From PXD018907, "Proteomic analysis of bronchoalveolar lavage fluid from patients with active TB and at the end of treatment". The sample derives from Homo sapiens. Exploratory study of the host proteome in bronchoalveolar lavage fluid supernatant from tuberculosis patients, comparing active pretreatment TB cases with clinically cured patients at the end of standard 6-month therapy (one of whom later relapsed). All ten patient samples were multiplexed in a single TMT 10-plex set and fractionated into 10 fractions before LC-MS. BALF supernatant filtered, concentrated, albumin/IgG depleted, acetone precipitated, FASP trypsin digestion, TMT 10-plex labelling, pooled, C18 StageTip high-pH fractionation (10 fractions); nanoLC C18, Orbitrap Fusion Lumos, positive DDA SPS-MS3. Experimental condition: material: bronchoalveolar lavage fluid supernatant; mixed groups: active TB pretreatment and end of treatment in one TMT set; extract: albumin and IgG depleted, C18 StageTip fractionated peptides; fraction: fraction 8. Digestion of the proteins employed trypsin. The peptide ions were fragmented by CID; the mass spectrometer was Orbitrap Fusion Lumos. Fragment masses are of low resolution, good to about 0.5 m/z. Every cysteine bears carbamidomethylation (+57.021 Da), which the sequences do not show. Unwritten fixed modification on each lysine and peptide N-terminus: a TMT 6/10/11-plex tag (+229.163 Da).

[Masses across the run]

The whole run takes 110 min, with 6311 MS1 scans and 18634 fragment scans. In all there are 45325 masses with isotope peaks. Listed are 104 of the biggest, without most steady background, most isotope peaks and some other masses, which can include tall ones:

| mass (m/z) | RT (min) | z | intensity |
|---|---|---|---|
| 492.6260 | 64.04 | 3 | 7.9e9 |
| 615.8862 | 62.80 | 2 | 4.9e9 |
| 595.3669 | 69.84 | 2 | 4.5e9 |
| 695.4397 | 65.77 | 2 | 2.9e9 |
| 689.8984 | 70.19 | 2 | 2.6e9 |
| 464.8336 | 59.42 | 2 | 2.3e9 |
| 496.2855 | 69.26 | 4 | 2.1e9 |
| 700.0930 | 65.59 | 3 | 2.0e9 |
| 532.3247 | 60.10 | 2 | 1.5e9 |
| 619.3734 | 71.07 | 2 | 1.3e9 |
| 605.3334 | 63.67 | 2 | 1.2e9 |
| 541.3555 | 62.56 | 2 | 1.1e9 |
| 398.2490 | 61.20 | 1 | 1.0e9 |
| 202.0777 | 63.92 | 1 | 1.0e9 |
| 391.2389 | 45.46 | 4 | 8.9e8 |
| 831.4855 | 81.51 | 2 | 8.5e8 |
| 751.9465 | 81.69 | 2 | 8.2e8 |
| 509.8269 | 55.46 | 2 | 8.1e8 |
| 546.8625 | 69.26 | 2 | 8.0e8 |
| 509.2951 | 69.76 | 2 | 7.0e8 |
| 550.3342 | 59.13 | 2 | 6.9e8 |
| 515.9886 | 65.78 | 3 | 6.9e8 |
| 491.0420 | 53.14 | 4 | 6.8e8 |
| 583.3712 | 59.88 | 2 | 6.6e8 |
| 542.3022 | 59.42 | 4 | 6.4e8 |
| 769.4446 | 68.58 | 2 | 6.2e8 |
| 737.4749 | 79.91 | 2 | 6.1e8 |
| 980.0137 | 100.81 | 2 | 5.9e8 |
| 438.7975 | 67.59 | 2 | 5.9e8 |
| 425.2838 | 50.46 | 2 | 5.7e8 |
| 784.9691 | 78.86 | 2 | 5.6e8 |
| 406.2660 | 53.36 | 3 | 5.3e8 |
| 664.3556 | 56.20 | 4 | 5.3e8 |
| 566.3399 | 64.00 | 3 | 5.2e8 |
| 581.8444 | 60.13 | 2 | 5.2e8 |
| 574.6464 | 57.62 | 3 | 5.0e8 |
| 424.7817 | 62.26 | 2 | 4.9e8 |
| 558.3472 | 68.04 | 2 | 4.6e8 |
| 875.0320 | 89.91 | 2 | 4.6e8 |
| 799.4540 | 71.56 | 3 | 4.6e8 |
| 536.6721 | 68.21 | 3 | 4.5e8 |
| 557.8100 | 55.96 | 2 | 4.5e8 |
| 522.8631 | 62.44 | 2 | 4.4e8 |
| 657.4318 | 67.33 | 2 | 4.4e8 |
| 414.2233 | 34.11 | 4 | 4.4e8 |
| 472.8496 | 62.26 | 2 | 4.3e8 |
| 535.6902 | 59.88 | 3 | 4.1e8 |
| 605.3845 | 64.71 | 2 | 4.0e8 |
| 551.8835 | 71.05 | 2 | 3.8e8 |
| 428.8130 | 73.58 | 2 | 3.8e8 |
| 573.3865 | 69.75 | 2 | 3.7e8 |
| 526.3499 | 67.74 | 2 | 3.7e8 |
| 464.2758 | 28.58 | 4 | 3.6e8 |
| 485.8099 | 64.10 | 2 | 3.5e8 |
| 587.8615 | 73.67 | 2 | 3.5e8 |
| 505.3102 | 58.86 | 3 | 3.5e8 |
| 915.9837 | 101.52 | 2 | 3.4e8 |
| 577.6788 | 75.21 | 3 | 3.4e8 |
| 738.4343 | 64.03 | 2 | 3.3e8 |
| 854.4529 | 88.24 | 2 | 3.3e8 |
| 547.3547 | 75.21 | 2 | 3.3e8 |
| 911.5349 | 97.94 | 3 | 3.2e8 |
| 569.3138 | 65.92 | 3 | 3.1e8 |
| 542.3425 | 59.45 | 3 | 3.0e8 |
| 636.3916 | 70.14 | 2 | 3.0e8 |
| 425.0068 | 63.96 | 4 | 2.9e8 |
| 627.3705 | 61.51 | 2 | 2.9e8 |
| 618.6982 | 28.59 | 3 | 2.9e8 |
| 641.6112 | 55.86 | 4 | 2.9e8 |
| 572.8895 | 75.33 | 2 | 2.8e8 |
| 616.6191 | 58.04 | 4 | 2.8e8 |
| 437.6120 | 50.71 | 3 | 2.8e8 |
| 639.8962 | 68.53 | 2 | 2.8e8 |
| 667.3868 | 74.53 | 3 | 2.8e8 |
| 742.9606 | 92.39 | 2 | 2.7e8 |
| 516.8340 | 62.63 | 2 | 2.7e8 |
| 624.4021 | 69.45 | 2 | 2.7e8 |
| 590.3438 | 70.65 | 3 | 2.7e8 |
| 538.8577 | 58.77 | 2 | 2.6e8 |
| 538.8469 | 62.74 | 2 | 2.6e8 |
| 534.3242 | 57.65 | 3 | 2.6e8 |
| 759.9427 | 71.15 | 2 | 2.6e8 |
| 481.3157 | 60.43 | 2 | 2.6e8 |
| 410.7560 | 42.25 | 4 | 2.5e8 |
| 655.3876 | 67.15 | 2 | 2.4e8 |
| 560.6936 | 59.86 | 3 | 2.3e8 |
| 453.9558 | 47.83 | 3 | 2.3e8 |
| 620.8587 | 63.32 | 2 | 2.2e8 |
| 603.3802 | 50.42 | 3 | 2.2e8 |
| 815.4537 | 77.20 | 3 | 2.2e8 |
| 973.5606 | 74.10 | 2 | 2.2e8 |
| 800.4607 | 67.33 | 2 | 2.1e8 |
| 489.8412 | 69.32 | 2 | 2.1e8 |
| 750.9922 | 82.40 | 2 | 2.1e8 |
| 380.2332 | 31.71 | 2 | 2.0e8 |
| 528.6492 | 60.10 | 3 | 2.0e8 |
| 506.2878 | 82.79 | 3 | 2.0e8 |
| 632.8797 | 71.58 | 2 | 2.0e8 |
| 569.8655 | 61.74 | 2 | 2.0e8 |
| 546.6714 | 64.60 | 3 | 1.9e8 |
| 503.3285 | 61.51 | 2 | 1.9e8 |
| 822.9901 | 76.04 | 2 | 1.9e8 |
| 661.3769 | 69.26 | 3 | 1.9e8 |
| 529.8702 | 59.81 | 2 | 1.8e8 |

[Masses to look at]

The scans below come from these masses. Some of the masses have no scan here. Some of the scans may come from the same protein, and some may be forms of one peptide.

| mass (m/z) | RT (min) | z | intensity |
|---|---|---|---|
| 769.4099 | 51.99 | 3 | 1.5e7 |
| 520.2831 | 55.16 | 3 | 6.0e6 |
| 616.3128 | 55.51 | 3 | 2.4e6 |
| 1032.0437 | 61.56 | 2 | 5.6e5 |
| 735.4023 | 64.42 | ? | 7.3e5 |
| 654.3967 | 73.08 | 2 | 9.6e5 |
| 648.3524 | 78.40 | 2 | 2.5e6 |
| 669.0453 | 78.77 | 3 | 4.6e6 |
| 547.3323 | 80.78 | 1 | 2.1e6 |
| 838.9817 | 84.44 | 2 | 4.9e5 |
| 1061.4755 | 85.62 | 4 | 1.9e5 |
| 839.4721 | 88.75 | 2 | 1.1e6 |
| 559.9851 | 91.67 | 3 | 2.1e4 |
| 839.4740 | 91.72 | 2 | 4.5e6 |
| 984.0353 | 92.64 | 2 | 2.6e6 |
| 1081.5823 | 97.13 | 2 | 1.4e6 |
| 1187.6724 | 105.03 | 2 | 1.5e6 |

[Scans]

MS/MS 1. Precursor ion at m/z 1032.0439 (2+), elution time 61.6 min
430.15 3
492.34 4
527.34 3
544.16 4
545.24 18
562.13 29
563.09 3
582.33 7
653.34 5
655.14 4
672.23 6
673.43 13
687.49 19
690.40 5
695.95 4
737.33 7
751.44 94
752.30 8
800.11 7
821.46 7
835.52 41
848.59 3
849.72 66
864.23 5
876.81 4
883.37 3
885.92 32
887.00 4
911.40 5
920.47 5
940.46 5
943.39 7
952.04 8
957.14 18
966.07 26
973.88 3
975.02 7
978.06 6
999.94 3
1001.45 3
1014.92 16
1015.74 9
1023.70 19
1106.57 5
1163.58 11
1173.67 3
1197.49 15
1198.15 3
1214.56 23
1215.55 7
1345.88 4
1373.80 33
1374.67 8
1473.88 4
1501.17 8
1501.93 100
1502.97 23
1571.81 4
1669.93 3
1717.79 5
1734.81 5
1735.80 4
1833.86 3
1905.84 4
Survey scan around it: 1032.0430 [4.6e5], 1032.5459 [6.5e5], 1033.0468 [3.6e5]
What each peak is: y5 = 562.13; y6 = 690.40; y11 = 1214.56; y12 = 1571.81; y13 = 1734.81; b2 = 492.34; b3 = 849.72; b5 = 1106.57; b6 = 1163.58; b8 = 1373.80; b8^2+ = 687.49; b9 = 1501.93; b9^2+ = 751.44; b11 = 1669.93; b11^2+ = 835.52; b12^2+ = 885.92; b13^2+ = 966.07; y5-H2O = 544.16; y5-NH3 = 545.24; y6-H2O = 672.23; y6-NH3 = 673.43; y8-NH3 = 883.37; y9-NH3 = 940.46; y11-NH3 = 1197.49; y13-NH3 = 1717.79; a3 = 821.46; a8 = 1345.88; a9 = 1473.88; b13-H2O^2+ or y9 = 957.14; y5 iso1 = 563.09; y11 iso1 = 1215.55; b8 iso1 = 1374.67; b9 iso1 = 1502.97; y13 iso1 = 1735.80
First choice: VYKPCGPIQPATCN (near certain)
From: Mucin-5B (MUC5B, Q9HC84)

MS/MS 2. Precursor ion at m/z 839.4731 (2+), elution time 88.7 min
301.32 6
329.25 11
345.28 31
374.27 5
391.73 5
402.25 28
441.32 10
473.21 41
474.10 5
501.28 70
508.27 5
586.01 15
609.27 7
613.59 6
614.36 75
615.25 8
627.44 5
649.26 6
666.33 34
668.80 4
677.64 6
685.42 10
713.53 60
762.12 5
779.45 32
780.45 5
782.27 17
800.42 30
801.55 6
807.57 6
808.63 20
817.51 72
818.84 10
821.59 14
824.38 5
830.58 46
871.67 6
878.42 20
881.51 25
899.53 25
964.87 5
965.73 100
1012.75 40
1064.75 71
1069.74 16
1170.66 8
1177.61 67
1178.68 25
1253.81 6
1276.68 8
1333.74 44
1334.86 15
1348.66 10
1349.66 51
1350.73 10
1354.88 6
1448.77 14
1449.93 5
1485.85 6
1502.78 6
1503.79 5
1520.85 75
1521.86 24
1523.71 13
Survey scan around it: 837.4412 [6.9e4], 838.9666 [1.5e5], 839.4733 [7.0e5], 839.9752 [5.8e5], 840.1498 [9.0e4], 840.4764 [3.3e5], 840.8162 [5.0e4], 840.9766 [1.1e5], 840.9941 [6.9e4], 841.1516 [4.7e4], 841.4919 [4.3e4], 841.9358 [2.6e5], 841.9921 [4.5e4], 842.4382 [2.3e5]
What each peak is: y4 = 508.27; y5 = 609.27; y6 = 666.33; y7 = 779.45; y8 = 878.42; y9 = 965.73; y10 = 1064.75; y11 = 1177.61; y12 = 1276.68; y13 = 1333.74; b1 = 345.28; b2 = 402.25; b3 = 501.28; b4 = 614.36; b5 = 713.53; b6 = 800.42; b7 = 899.53; b8 = 1012.75; b9 = 1069.74; b10 = 1170.66; y6-NH3 = 649.26; b6-H2O = 782.27; b7-H2O = 881.51; b11-H2O = 1253.81; b12-H2O = 1354.88; b13-H2O = 1485.85; a2 = 374.27; a3 = 473.21; a5 = 685.42; a7 = 871.67; precursor-H2O^2+ = 830.58; b4 iso1 = 615.25; y7 iso1 = 780.45; b6 iso1 = 801.55; y11 iso1 = 1178.68; y13 iso1 = 1334.86
First choice: N[+0.9840]GVLVSVLGTTTMR (near certain)
From: Mucin-5B (MUC5B, Q9HC84)

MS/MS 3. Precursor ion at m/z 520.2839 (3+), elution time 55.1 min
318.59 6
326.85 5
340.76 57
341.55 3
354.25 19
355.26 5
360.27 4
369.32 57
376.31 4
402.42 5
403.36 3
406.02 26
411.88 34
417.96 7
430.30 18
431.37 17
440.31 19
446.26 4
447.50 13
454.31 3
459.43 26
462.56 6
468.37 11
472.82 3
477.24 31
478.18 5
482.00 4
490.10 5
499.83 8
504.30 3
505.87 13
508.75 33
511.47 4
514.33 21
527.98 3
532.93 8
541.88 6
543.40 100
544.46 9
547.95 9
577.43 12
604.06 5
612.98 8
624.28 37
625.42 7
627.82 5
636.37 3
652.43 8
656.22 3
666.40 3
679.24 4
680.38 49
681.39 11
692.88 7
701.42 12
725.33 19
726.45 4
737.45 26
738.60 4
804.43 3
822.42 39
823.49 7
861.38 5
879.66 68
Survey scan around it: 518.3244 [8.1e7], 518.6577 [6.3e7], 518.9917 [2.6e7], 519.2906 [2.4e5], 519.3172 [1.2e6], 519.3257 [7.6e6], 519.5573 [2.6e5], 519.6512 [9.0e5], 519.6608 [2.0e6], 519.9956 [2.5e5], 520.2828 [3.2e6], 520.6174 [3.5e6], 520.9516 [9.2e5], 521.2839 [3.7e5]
What each peak is: y4 = 477.24; y5 = 624.28; y6 = 725.33; y7 = 822.42; y7^2+ = 411.88; y8^2+ = 440.31; y9^2+ = 508.75; b2 = 430.30; b3 = 543.40; b4 = 680.38; b4^2+ = 340.76; b5 = 737.45; b5^2+ = 369.32; b6^2+ = 417.96; b7^2+ = 468.37; b8^2+ = 541.88; b9^2+ = 577.43; b11^2+ = 692.88; y6-H2O^2+ = 354.25; y7-H2O = 804.43; b7-H2O^2+ = 459.43; b8-H2O^2+ = 532.93; a4 = 652.43; b10^2+ or y11-H2O^2+ = 612.98; precursor-H2O^3+ = 514.33; y4 iso1 = 478.18; b3 iso1 = 544.46; y5 iso1 = 625.42; b4 iso1 = 681.39; y6 iso1 = 726.45; b5 iso1 = 738.60; y7 iso1 = 823.49
First choice: SILHGPTFAACR (near certain)
From: Mucin-5B (MUC5B, Q9HC84)

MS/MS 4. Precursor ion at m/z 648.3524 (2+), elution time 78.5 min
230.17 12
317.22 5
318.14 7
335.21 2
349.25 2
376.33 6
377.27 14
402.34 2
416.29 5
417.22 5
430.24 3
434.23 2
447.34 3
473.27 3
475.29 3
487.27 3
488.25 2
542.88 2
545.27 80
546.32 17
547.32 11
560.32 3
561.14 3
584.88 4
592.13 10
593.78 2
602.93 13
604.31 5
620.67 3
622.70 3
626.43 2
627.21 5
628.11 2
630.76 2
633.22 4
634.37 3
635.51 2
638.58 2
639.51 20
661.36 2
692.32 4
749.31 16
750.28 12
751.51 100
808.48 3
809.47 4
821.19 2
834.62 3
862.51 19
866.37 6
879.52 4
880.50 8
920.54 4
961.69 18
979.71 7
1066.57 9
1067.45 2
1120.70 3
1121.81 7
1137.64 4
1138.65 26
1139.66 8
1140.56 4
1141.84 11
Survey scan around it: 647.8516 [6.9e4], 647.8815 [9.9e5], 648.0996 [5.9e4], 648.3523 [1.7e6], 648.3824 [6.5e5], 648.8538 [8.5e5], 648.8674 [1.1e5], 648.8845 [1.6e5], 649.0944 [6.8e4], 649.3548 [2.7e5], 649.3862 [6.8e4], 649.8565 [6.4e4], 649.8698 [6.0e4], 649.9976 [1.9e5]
What each peak is: y2 = 335.21; y3 = 434.23; y5 = 604.31; y6 = 751.51; y7 = 866.37; b2 = 430.24; b3 = 545.27; b4 = 692.32; b5 = 749.31; b6 = 862.51; b7 = 961.69; y2-NH3 = 318.14; y3-H2O = 416.29; y3-NH3 = 417.22; a2 = 402.34; precursor-H2O^2+ = 639.51; b3 iso1 = 546.32
First choice: SLDFGLVCR (near certain)
From: Mucin-5B (MUC5B, Q9HC84)

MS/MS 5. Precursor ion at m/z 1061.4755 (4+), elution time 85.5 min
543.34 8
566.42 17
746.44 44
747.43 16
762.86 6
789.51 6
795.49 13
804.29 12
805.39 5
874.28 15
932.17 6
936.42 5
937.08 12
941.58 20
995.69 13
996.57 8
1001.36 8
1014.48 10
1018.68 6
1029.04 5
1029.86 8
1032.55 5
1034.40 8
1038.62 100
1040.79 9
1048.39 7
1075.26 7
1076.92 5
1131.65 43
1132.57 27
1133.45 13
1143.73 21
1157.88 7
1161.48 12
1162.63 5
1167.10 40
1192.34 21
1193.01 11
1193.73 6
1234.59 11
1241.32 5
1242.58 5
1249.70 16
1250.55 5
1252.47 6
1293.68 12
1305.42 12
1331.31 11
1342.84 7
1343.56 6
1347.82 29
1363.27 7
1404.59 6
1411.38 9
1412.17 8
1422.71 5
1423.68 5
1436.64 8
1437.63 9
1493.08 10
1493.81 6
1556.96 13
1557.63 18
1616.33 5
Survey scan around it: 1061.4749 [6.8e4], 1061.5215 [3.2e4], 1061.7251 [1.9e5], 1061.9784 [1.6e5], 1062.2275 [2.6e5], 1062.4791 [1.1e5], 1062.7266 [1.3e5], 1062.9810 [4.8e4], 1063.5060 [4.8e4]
What each peak is: y4 = 746.44; y6 = 874.28; y7 = 1034.40; y8 = 1131.65; y8^2+ = 566.42; y10 = 1422.71; y16^2+ = 1075.26; y17^2+ = 1143.73; y17^3+ = 762.86; y18^2+ = 1192.34; b3 = 543.34; b5 = 804.29; b7 = 1014.48; b8 = 1161.48; b10 = 1436.64; b19^2+ = 1249.70; b20^2+ = 1342.84; b21^2+ = 1411.38; b22^2+ = 1493.08; b22^3+ = 995.69; b23^2+ = 1556.96; y9-NH3 = 1242.58; y4 iso1 = 747.43; b5 iso1 = 805.39; y8 iso1 = 1132.57; b8 iso1 = 1162.63; y10 iso1 = 1423.68
First choice: TPDTCPLFCDFYNPHGGCEWHYQPCGAPCLK (near certain)
From: Mucin-5B (MUC5B, Q9HC84)

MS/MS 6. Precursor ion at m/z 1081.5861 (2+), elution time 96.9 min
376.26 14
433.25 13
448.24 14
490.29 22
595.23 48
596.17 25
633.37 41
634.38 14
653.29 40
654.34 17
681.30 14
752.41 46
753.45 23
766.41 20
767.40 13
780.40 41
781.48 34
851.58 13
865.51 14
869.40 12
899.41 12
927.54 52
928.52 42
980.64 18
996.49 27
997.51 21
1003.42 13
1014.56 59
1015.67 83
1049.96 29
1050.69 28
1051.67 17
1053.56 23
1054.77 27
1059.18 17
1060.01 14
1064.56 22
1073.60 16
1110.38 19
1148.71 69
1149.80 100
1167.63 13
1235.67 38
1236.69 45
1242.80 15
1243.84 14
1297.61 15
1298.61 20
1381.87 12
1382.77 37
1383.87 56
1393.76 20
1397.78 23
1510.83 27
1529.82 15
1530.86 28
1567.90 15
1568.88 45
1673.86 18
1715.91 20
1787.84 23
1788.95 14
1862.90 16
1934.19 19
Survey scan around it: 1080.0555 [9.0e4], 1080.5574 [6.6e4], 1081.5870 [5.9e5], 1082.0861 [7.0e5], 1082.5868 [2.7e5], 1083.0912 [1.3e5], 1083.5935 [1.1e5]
What each peak is: y1 = 376.26; y2 = 490.29; y3 = 653.29; y4 = 766.41; y5 = 865.51; y8 = 1148.71; y9 = 1235.67; y10 = 1382.77; y11 = 1529.82; b2 = 448.24; b4 = 633.37; b5 = 780.40; b6 = 927.54; b7 = 1014.56; b10 = 1297.61; b7-H2O = 996.49; a5 = 752.41; b4 iso1 = 634.38; y3 iso1 = 654.34; y4 iso1 = 767.40
First choice: AFGQFFSPGEVIYNK (near certain)
From: Mucin-5B (MUC5B, Q9HC84)

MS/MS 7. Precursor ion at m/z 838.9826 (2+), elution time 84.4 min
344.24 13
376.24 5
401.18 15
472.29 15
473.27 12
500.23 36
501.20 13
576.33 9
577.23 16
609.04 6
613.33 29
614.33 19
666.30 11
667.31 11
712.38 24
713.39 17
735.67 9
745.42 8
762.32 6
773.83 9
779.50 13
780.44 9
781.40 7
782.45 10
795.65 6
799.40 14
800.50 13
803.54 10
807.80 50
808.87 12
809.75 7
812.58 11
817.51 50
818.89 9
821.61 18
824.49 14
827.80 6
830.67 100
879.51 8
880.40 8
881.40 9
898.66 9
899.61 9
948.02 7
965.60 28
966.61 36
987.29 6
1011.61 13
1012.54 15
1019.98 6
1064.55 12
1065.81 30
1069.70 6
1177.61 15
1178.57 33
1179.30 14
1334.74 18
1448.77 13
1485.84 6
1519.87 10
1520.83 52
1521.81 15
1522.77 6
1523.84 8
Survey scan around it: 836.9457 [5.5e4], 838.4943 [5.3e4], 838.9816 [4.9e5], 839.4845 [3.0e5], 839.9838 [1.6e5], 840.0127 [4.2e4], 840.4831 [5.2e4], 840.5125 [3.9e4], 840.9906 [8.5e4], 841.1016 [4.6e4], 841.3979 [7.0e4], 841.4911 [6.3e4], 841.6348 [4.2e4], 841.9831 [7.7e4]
Relative to scan 2, the neutral mass is about 0.98 Da lighter. Shared peaks include scan 2's y6, y7, y9, y10 and y11.
What each peak is: y6 = 666.30; y7 = 779.50; y9 = 965.60; y10 = 1064.55; y11 = 1177.61; b1 = 344.24; b2 = 401.18; b3 = 500.23; b4 = 613.33; b5 = 712.38; b6 = 799.40; b8 = 1011.61; y7-NH3 = 762.32; b6-NH3 = 782.45; b7-H2O = 880.40; b7-NH3 = 881.40; b13-NH3 = 1485.84; a3 = 472.29; b3 iso1 = 501.20
First choice: NGVLVSVLGTTTMR (near certain)
From: Mucin-5B (MUC5B, Q9HC84)

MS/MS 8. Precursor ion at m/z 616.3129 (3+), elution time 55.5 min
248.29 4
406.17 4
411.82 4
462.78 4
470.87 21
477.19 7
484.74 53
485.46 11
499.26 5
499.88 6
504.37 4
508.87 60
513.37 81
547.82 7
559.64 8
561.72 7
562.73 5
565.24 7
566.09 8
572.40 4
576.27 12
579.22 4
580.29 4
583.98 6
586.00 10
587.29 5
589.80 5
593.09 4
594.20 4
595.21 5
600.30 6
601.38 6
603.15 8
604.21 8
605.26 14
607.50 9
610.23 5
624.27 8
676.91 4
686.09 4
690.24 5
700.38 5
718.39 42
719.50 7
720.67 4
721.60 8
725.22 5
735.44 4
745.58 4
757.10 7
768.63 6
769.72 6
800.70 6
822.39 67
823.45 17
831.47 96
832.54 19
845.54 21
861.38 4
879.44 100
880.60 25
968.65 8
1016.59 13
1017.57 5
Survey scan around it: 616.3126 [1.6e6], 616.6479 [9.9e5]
Relative to scan 3, this peptide measures about 288.09 Da heavier. Recurring here: that scan's y4, y5, y7, y7^2+ and y9^2+. Moved by the same mass, divided by the ion's charge: that scan's b2 to 718.39 (b4 here), b3 to 831.47 (b5 here), b4 to 968.65 (b6 here), b4^2+ to 484.74 (b6^2+ here), b5^2+ to 513.37 (b7^2+ here).
What each peak is: y3 = 406.17; y4 = 477.19; y5 = 624.27; y7 = 822.39; y7^2+ = 411.82; y8 = 879.44; y9 = 1016.59; y9^2+ = 508.87; b3 = 605.26; b4 = 718.39; b5 = 831.47; b6 = 968.65; b6^2+ = 484.74; b7^2+ = 513.37; b12^2+ = 757.10; y8-H2O = 861.38; b3-H2O = 587.29; b4-H2O = 700.38; b4 iso1 = 719.50; y7 iso1 = 823.45; b5 iso1 = 832.54; y8 iso1 = 880.60; y9 iso1 = 1017.57
First choice: QCSILHGPTFAACR (near certain)
From: Mucin-5B (MUC5B, Q9HC84)

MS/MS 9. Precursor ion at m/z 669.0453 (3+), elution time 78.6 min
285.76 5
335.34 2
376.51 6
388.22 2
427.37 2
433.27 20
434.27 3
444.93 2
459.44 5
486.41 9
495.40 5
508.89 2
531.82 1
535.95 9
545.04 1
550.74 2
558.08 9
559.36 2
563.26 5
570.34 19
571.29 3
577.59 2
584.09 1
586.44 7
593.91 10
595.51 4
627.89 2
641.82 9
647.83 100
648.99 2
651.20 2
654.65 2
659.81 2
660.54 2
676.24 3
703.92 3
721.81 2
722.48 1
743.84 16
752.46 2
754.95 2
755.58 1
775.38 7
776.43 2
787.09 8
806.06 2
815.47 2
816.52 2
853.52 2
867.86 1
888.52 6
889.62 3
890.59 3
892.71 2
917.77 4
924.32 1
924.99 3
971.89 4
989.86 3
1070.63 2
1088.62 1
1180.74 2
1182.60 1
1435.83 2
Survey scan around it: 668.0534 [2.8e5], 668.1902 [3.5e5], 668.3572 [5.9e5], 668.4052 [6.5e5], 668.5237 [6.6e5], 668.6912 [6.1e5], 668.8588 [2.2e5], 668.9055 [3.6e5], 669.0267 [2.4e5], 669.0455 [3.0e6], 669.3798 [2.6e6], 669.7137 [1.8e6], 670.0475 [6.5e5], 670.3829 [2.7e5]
What each peak is: y2 = 433.27; y3 = 570.34; y3^2+ = 285.76; y6^2+ = 459.44; b3 = 563.26; b4 = 676.24; b5 = 775.38; b6 = 888.52; b7^2+ = 495.40; b8 = 1088.62; b9^2+ = 595.51; b11 = 1435.83; b12^2+ = 787.09; b13^2+ = 815.47; b7-H2O^2+ = 486.41; b8-H2O = 1070.63; b8-H2O^2+ = 535.95; b9-H2O^2+ = 586.44; y13-NH3^3+ or y13-H2O^3+ = 558.08; y2 iso1 = 434.27; y3 iso1 = 571.29; b5 iso1 = 776.43; b6 iso1 = 889.62
First choice: SMDIVLTVTM[+15.9949]VHGK (near certain)
From: Mucin-5B (MUC5B, Q9HC84)

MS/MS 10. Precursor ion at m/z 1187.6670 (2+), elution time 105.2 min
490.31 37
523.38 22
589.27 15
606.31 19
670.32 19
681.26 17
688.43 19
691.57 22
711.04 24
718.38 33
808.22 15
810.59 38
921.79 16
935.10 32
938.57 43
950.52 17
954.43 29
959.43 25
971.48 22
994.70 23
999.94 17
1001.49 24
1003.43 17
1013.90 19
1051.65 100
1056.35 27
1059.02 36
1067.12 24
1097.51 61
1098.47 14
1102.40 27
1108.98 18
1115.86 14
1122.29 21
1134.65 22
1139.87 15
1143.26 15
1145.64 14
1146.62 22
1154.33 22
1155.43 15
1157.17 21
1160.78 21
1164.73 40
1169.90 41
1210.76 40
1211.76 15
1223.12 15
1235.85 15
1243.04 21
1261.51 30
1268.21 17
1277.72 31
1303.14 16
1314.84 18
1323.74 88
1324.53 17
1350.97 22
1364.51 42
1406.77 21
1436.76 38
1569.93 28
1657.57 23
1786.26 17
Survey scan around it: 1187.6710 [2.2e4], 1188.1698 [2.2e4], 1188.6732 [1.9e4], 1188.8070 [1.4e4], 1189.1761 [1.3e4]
What each peak is: y2 = 523.38; y4 = 681.26; y5 = 810.59; y6 = 938.57; y7 = 1051.65; y8 = 1164.73; y9 = 1277.72; y10 = 1406.77; y11 = 1569.93; b2 = 490.31; b3 = 589.27; b4 = 718.38; b7 = 1097.51; b8 = 1210.76; b9 = 1323.74; b10 = 1436.76; y8-H2O = 1146.62; b6-H2O = 950.52; b7 iso1 = 1098.47; b8 iso1 = 1211.76
First choice: LFVESYELILQEGTFK (near certain)
From: Mucin-5B (MUC5B, Q9HC84)

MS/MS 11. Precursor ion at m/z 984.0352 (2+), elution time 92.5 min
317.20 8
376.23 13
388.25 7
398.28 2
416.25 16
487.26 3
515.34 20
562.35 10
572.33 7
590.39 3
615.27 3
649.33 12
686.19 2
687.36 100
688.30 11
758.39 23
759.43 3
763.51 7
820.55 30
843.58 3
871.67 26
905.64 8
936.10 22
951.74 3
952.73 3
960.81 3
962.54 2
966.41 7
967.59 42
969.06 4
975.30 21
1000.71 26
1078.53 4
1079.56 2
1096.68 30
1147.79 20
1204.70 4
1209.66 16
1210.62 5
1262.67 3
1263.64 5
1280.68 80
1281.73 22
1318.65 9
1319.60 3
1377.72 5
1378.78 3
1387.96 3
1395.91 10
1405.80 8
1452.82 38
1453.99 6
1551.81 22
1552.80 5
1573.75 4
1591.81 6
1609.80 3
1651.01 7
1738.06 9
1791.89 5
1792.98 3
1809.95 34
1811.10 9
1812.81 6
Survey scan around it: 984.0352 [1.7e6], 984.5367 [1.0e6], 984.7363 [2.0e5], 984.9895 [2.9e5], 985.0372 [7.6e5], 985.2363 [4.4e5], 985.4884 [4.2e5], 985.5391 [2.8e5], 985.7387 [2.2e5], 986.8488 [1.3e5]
What each peak is: y1 = 376.23; y2 = 562.35; y3 = 649.33; y4 = 763.51; y5 = 820.55; y6 = 967.59; y7 = 1096.68; y8 = 1209.66; y9 = 1280.68; y10 = 1395.91; y11 = 1452.82; y12 = 1551.81; y13 = 1651.01; b1 = 317.20; b2 = 416.25; b3 = 515.34; b4 = 572.33; b5 = 687.36; b6 = 758.39; b7 = 871.67; b8 = 1000.71; b9 = 1147.79; b10 = 1204.70; b11 = 1318.65; b12 = 1405.80; b13 = 1591.81; y7-H2O = 1078.53; y9-H2O = 1262.67; y9-NH3 = 1263.64; b2-H2O = 398.28; b13-H2O = 1573.75; a2 = 388.25; a3 = 487.26; a7 = 843.58; precursor-H2O^2+ = 975.30; b5 iso1 = 688.30; b6 iso1 = 759.43; y8 iso1 = 1210.62; y9 iso1 = 1281.73; b11 iso1 = 1319.60; y11 iso1 = 1453.99; y12 iso1 = 1552.80
First choice: SVVGDALEFGNSWK (near certain)
From: Mucin-5B (MUC5B, Q9HC84)

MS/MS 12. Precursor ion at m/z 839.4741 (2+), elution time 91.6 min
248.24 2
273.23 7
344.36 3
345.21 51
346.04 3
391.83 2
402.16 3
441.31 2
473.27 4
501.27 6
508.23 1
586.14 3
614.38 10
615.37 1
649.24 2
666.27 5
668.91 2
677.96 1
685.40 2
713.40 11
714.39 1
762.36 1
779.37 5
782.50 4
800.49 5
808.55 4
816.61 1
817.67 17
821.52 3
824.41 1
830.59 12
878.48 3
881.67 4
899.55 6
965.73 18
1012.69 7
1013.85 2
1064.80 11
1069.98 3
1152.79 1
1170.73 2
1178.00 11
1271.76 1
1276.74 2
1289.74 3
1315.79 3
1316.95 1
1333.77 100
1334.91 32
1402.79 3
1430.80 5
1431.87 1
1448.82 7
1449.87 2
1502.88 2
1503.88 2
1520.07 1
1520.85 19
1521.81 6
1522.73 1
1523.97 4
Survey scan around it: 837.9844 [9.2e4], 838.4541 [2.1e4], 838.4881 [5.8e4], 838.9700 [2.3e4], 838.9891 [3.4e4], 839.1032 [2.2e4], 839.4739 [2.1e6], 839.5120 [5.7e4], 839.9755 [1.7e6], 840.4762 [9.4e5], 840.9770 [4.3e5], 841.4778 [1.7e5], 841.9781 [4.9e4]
Same precursor as scan 2, but 3 min later. The peaks in common include scan 2's b10, y4, y6, y7, y8, y9, y10 and y13.
What each peak is: y4 = 508.23; y6 = 666.27; y7 = 779.37; y8 = 878.48; y9 = 965.73; y10 = 1064.80; y13 = 1333.77; b1 = 345.21; b2 = 402.16; b3 = 501.27; b4 = 614.38; b5 = 713.40; b6 = 800.49; b7 = 899.55; b8 = 1012.69; b10 = 1170.73; b11 = 1271.76; b13 = 1503.88; y13-H2O = 1315.79; b6-H2O = 782.50; b7-H2O = 881.67; a3 = 473.27; precursor-H2O^2+ = 830.59; b4 iso1 = 615.37; b5 iso1 = 714.39; b8 iso1 = 1013.85; y13-H2O iso1 = 1316.95; y13 iso1 = 1334.91
First choice: N[+0.9840]GVLVSVLGTTTMR (near certain)
From: Mucin-5B (MUC5B, Q9HC84)

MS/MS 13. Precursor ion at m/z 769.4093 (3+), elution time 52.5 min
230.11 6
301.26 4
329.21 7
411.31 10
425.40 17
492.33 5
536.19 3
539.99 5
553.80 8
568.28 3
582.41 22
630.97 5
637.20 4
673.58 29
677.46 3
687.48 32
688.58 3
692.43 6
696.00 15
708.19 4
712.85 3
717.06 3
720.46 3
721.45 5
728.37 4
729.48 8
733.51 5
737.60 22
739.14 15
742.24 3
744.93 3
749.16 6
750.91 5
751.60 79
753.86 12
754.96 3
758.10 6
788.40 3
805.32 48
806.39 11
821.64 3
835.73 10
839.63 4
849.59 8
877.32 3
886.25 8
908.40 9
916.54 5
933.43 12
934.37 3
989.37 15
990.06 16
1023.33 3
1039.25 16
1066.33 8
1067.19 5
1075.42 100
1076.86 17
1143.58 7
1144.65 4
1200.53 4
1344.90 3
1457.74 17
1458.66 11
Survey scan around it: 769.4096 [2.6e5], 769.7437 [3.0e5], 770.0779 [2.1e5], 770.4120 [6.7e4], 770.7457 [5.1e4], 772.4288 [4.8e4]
Relative to scan 1, the neutral mass is about 243.13 Da heavier. The peaks in common include scan 1's b2, b3, b8^2+, b9^2+, b11^2+ and b12^2+. Moved by the same mass: scan 1's y5 to 805.32 (y7 here), y6 to 933.43 (y8 here), y11 to 1457.74 (y13 here).
What each peak is: y4 = 536.19; y5 = 637.20; y6 = 708.19; y7 = 805.32; y8 = 933.43; y10 = 1143.58; y11 = 1200.53; y13 = 1457.74; y13^2+ = 729.48; y14^2+ = 908.40; y15^2+ = 989.37; b1 = 329.21; b2 = 492.33; b3 = 849.59; b3^2+ = 425.40; b5^2+ = 553.80; b6^2+ = 582.41; b7^2+ = 630.97; b8^2+ = 687.48; b9^2+ = 751.60; b11^2+ = 835.73; b12^2+ = 886.25; b14^2+ = 1023.33; y7-NH3 = 788.40; y13-H2O^2+ = 720.46; a1 = 301.26; a3 = 821.64; y7 iso1 = 806.39; y8 iso1 = 934.37; y10 iso1 = 1144.65; y13 iso1 = 1458.66
First choice: VYKPCGPIQPATCNSR (near certain)
From: Mucin-5B (MUC5B, Q9HC84)

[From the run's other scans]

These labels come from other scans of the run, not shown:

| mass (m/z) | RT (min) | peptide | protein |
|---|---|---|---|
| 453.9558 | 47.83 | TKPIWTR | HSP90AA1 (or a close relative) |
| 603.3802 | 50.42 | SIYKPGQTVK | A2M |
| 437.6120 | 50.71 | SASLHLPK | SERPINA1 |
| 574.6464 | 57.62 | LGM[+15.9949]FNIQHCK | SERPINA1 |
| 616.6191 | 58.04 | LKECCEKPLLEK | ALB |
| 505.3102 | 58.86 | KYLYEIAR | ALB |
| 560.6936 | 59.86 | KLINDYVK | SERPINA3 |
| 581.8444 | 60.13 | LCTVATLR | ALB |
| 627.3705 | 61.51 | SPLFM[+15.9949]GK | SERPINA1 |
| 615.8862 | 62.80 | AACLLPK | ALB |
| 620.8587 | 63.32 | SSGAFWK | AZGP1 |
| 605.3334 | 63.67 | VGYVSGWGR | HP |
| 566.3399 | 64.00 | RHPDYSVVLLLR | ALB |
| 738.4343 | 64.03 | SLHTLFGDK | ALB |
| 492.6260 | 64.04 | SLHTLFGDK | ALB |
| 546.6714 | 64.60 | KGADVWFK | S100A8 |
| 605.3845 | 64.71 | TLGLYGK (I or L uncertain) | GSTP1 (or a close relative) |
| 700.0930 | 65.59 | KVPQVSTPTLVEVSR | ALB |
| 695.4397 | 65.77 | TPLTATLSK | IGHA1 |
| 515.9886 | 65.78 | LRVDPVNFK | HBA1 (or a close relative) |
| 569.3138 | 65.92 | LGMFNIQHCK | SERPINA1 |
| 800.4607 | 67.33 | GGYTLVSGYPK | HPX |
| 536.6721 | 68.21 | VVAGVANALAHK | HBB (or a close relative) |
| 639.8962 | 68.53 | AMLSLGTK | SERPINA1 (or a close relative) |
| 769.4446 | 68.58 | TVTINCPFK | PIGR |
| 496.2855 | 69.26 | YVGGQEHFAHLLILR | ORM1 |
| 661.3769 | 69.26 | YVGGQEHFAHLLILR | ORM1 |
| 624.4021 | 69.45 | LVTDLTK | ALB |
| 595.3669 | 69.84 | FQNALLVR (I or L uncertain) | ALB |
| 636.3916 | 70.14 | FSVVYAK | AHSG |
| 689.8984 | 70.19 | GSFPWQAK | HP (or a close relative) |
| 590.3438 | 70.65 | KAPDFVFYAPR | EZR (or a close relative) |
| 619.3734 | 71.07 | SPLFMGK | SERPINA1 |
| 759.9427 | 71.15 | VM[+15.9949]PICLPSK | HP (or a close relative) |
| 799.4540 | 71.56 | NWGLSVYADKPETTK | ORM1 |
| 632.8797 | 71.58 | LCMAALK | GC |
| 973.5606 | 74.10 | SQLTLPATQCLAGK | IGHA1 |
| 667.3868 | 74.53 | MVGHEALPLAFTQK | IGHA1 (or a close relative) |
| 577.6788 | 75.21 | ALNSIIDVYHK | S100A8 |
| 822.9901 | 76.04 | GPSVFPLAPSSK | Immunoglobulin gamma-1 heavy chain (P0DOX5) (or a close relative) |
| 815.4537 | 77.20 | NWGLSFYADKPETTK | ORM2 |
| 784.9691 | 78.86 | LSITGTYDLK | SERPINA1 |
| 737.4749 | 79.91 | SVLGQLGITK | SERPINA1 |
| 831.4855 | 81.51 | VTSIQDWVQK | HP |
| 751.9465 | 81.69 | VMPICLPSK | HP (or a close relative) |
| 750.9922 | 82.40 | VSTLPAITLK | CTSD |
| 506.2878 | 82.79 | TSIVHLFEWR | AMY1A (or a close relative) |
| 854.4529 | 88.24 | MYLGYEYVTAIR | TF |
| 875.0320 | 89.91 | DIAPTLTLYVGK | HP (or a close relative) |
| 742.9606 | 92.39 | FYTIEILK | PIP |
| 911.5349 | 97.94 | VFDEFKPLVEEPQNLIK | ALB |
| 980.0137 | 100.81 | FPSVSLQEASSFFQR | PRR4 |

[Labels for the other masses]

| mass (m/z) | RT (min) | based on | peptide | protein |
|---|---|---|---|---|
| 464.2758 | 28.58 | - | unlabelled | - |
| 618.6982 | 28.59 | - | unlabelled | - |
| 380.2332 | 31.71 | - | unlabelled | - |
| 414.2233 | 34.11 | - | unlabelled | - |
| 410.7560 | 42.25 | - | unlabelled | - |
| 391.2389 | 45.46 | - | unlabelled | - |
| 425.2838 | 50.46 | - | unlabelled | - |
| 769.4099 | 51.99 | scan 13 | VYKPCGPIQPATCNSR | MUC5B |
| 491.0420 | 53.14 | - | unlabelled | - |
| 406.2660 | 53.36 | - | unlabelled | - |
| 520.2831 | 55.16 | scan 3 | SILHGPTFAACR | MUC5B |
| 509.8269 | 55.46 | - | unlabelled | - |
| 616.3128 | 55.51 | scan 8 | QCSILHGPTFAACR | MUC5B |
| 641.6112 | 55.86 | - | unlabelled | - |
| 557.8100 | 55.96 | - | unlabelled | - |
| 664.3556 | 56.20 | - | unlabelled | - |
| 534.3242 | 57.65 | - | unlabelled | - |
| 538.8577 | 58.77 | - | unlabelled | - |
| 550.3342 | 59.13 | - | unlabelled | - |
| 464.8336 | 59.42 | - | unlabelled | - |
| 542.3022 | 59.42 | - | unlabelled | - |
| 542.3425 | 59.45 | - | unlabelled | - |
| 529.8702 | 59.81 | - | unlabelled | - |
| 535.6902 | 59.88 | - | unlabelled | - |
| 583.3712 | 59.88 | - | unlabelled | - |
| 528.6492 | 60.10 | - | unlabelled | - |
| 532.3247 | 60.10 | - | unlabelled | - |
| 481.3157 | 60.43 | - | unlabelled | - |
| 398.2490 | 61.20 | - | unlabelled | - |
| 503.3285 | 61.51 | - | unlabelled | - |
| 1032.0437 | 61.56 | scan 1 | VYKPCGPIQPATCN | MUC5B |
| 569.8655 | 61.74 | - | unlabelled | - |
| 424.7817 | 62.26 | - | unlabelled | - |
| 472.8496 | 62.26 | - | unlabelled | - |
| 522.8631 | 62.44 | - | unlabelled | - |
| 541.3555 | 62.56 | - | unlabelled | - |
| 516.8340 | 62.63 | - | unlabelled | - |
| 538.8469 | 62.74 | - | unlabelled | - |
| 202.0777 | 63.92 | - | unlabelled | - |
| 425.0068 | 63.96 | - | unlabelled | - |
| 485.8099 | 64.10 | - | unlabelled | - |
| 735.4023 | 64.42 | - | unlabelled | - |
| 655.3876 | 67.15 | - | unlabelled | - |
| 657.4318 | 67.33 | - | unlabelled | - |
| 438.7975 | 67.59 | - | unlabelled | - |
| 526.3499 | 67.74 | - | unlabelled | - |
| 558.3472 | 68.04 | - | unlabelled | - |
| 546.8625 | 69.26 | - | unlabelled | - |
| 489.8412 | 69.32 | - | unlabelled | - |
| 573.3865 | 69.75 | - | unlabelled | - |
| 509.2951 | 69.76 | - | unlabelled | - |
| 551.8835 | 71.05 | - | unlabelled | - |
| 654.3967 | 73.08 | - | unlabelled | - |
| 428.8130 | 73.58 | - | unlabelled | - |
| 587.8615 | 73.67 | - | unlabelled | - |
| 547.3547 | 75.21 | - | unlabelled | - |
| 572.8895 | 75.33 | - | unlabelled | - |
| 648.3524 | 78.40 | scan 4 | SLDFGLVCR | MUC5B |
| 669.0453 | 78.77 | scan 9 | SMDIVLTVTM[+15.9949]VHGK | MUC5B |
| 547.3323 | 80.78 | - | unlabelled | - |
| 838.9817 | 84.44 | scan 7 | NGVLVSVLGTTTMR | MUC5B |
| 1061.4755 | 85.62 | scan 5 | TPDTCPLFCDFYNPHGGCEWHYQPCGAPCLK | MUC5B |
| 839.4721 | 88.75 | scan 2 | N[+0.9840]GVLVSVLGTTTMR | MUC5B |
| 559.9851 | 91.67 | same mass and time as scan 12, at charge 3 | N[+0.9840]GVLVSVLGTTTMR | MUC5B |
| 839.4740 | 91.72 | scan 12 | N[+0.9840]GVLVSVLGTTTMR | MUC5B |
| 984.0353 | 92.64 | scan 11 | SVVGDALEFGNSWK | MUC5B |
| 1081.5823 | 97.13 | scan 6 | AFGQFFSPGEVIYNK | MUC5B |
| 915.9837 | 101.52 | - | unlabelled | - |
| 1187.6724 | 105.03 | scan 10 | LFVESYELILQEGTFK | MUC5B |

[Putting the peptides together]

- Scans 1, 2, 3, 4, 5, 6, 7, 8, 9, 10, 11, 12 and 13: 11 peptides of Mucin-5B (MUC5B, Q9HC84). These scans cover residues 957-972, 1043-1056, 1084-1097, 1147-1177, 2380-2388, 4947-4961, 5142-5155, 5174-5187 and 5364-5379 of its 5762 residues.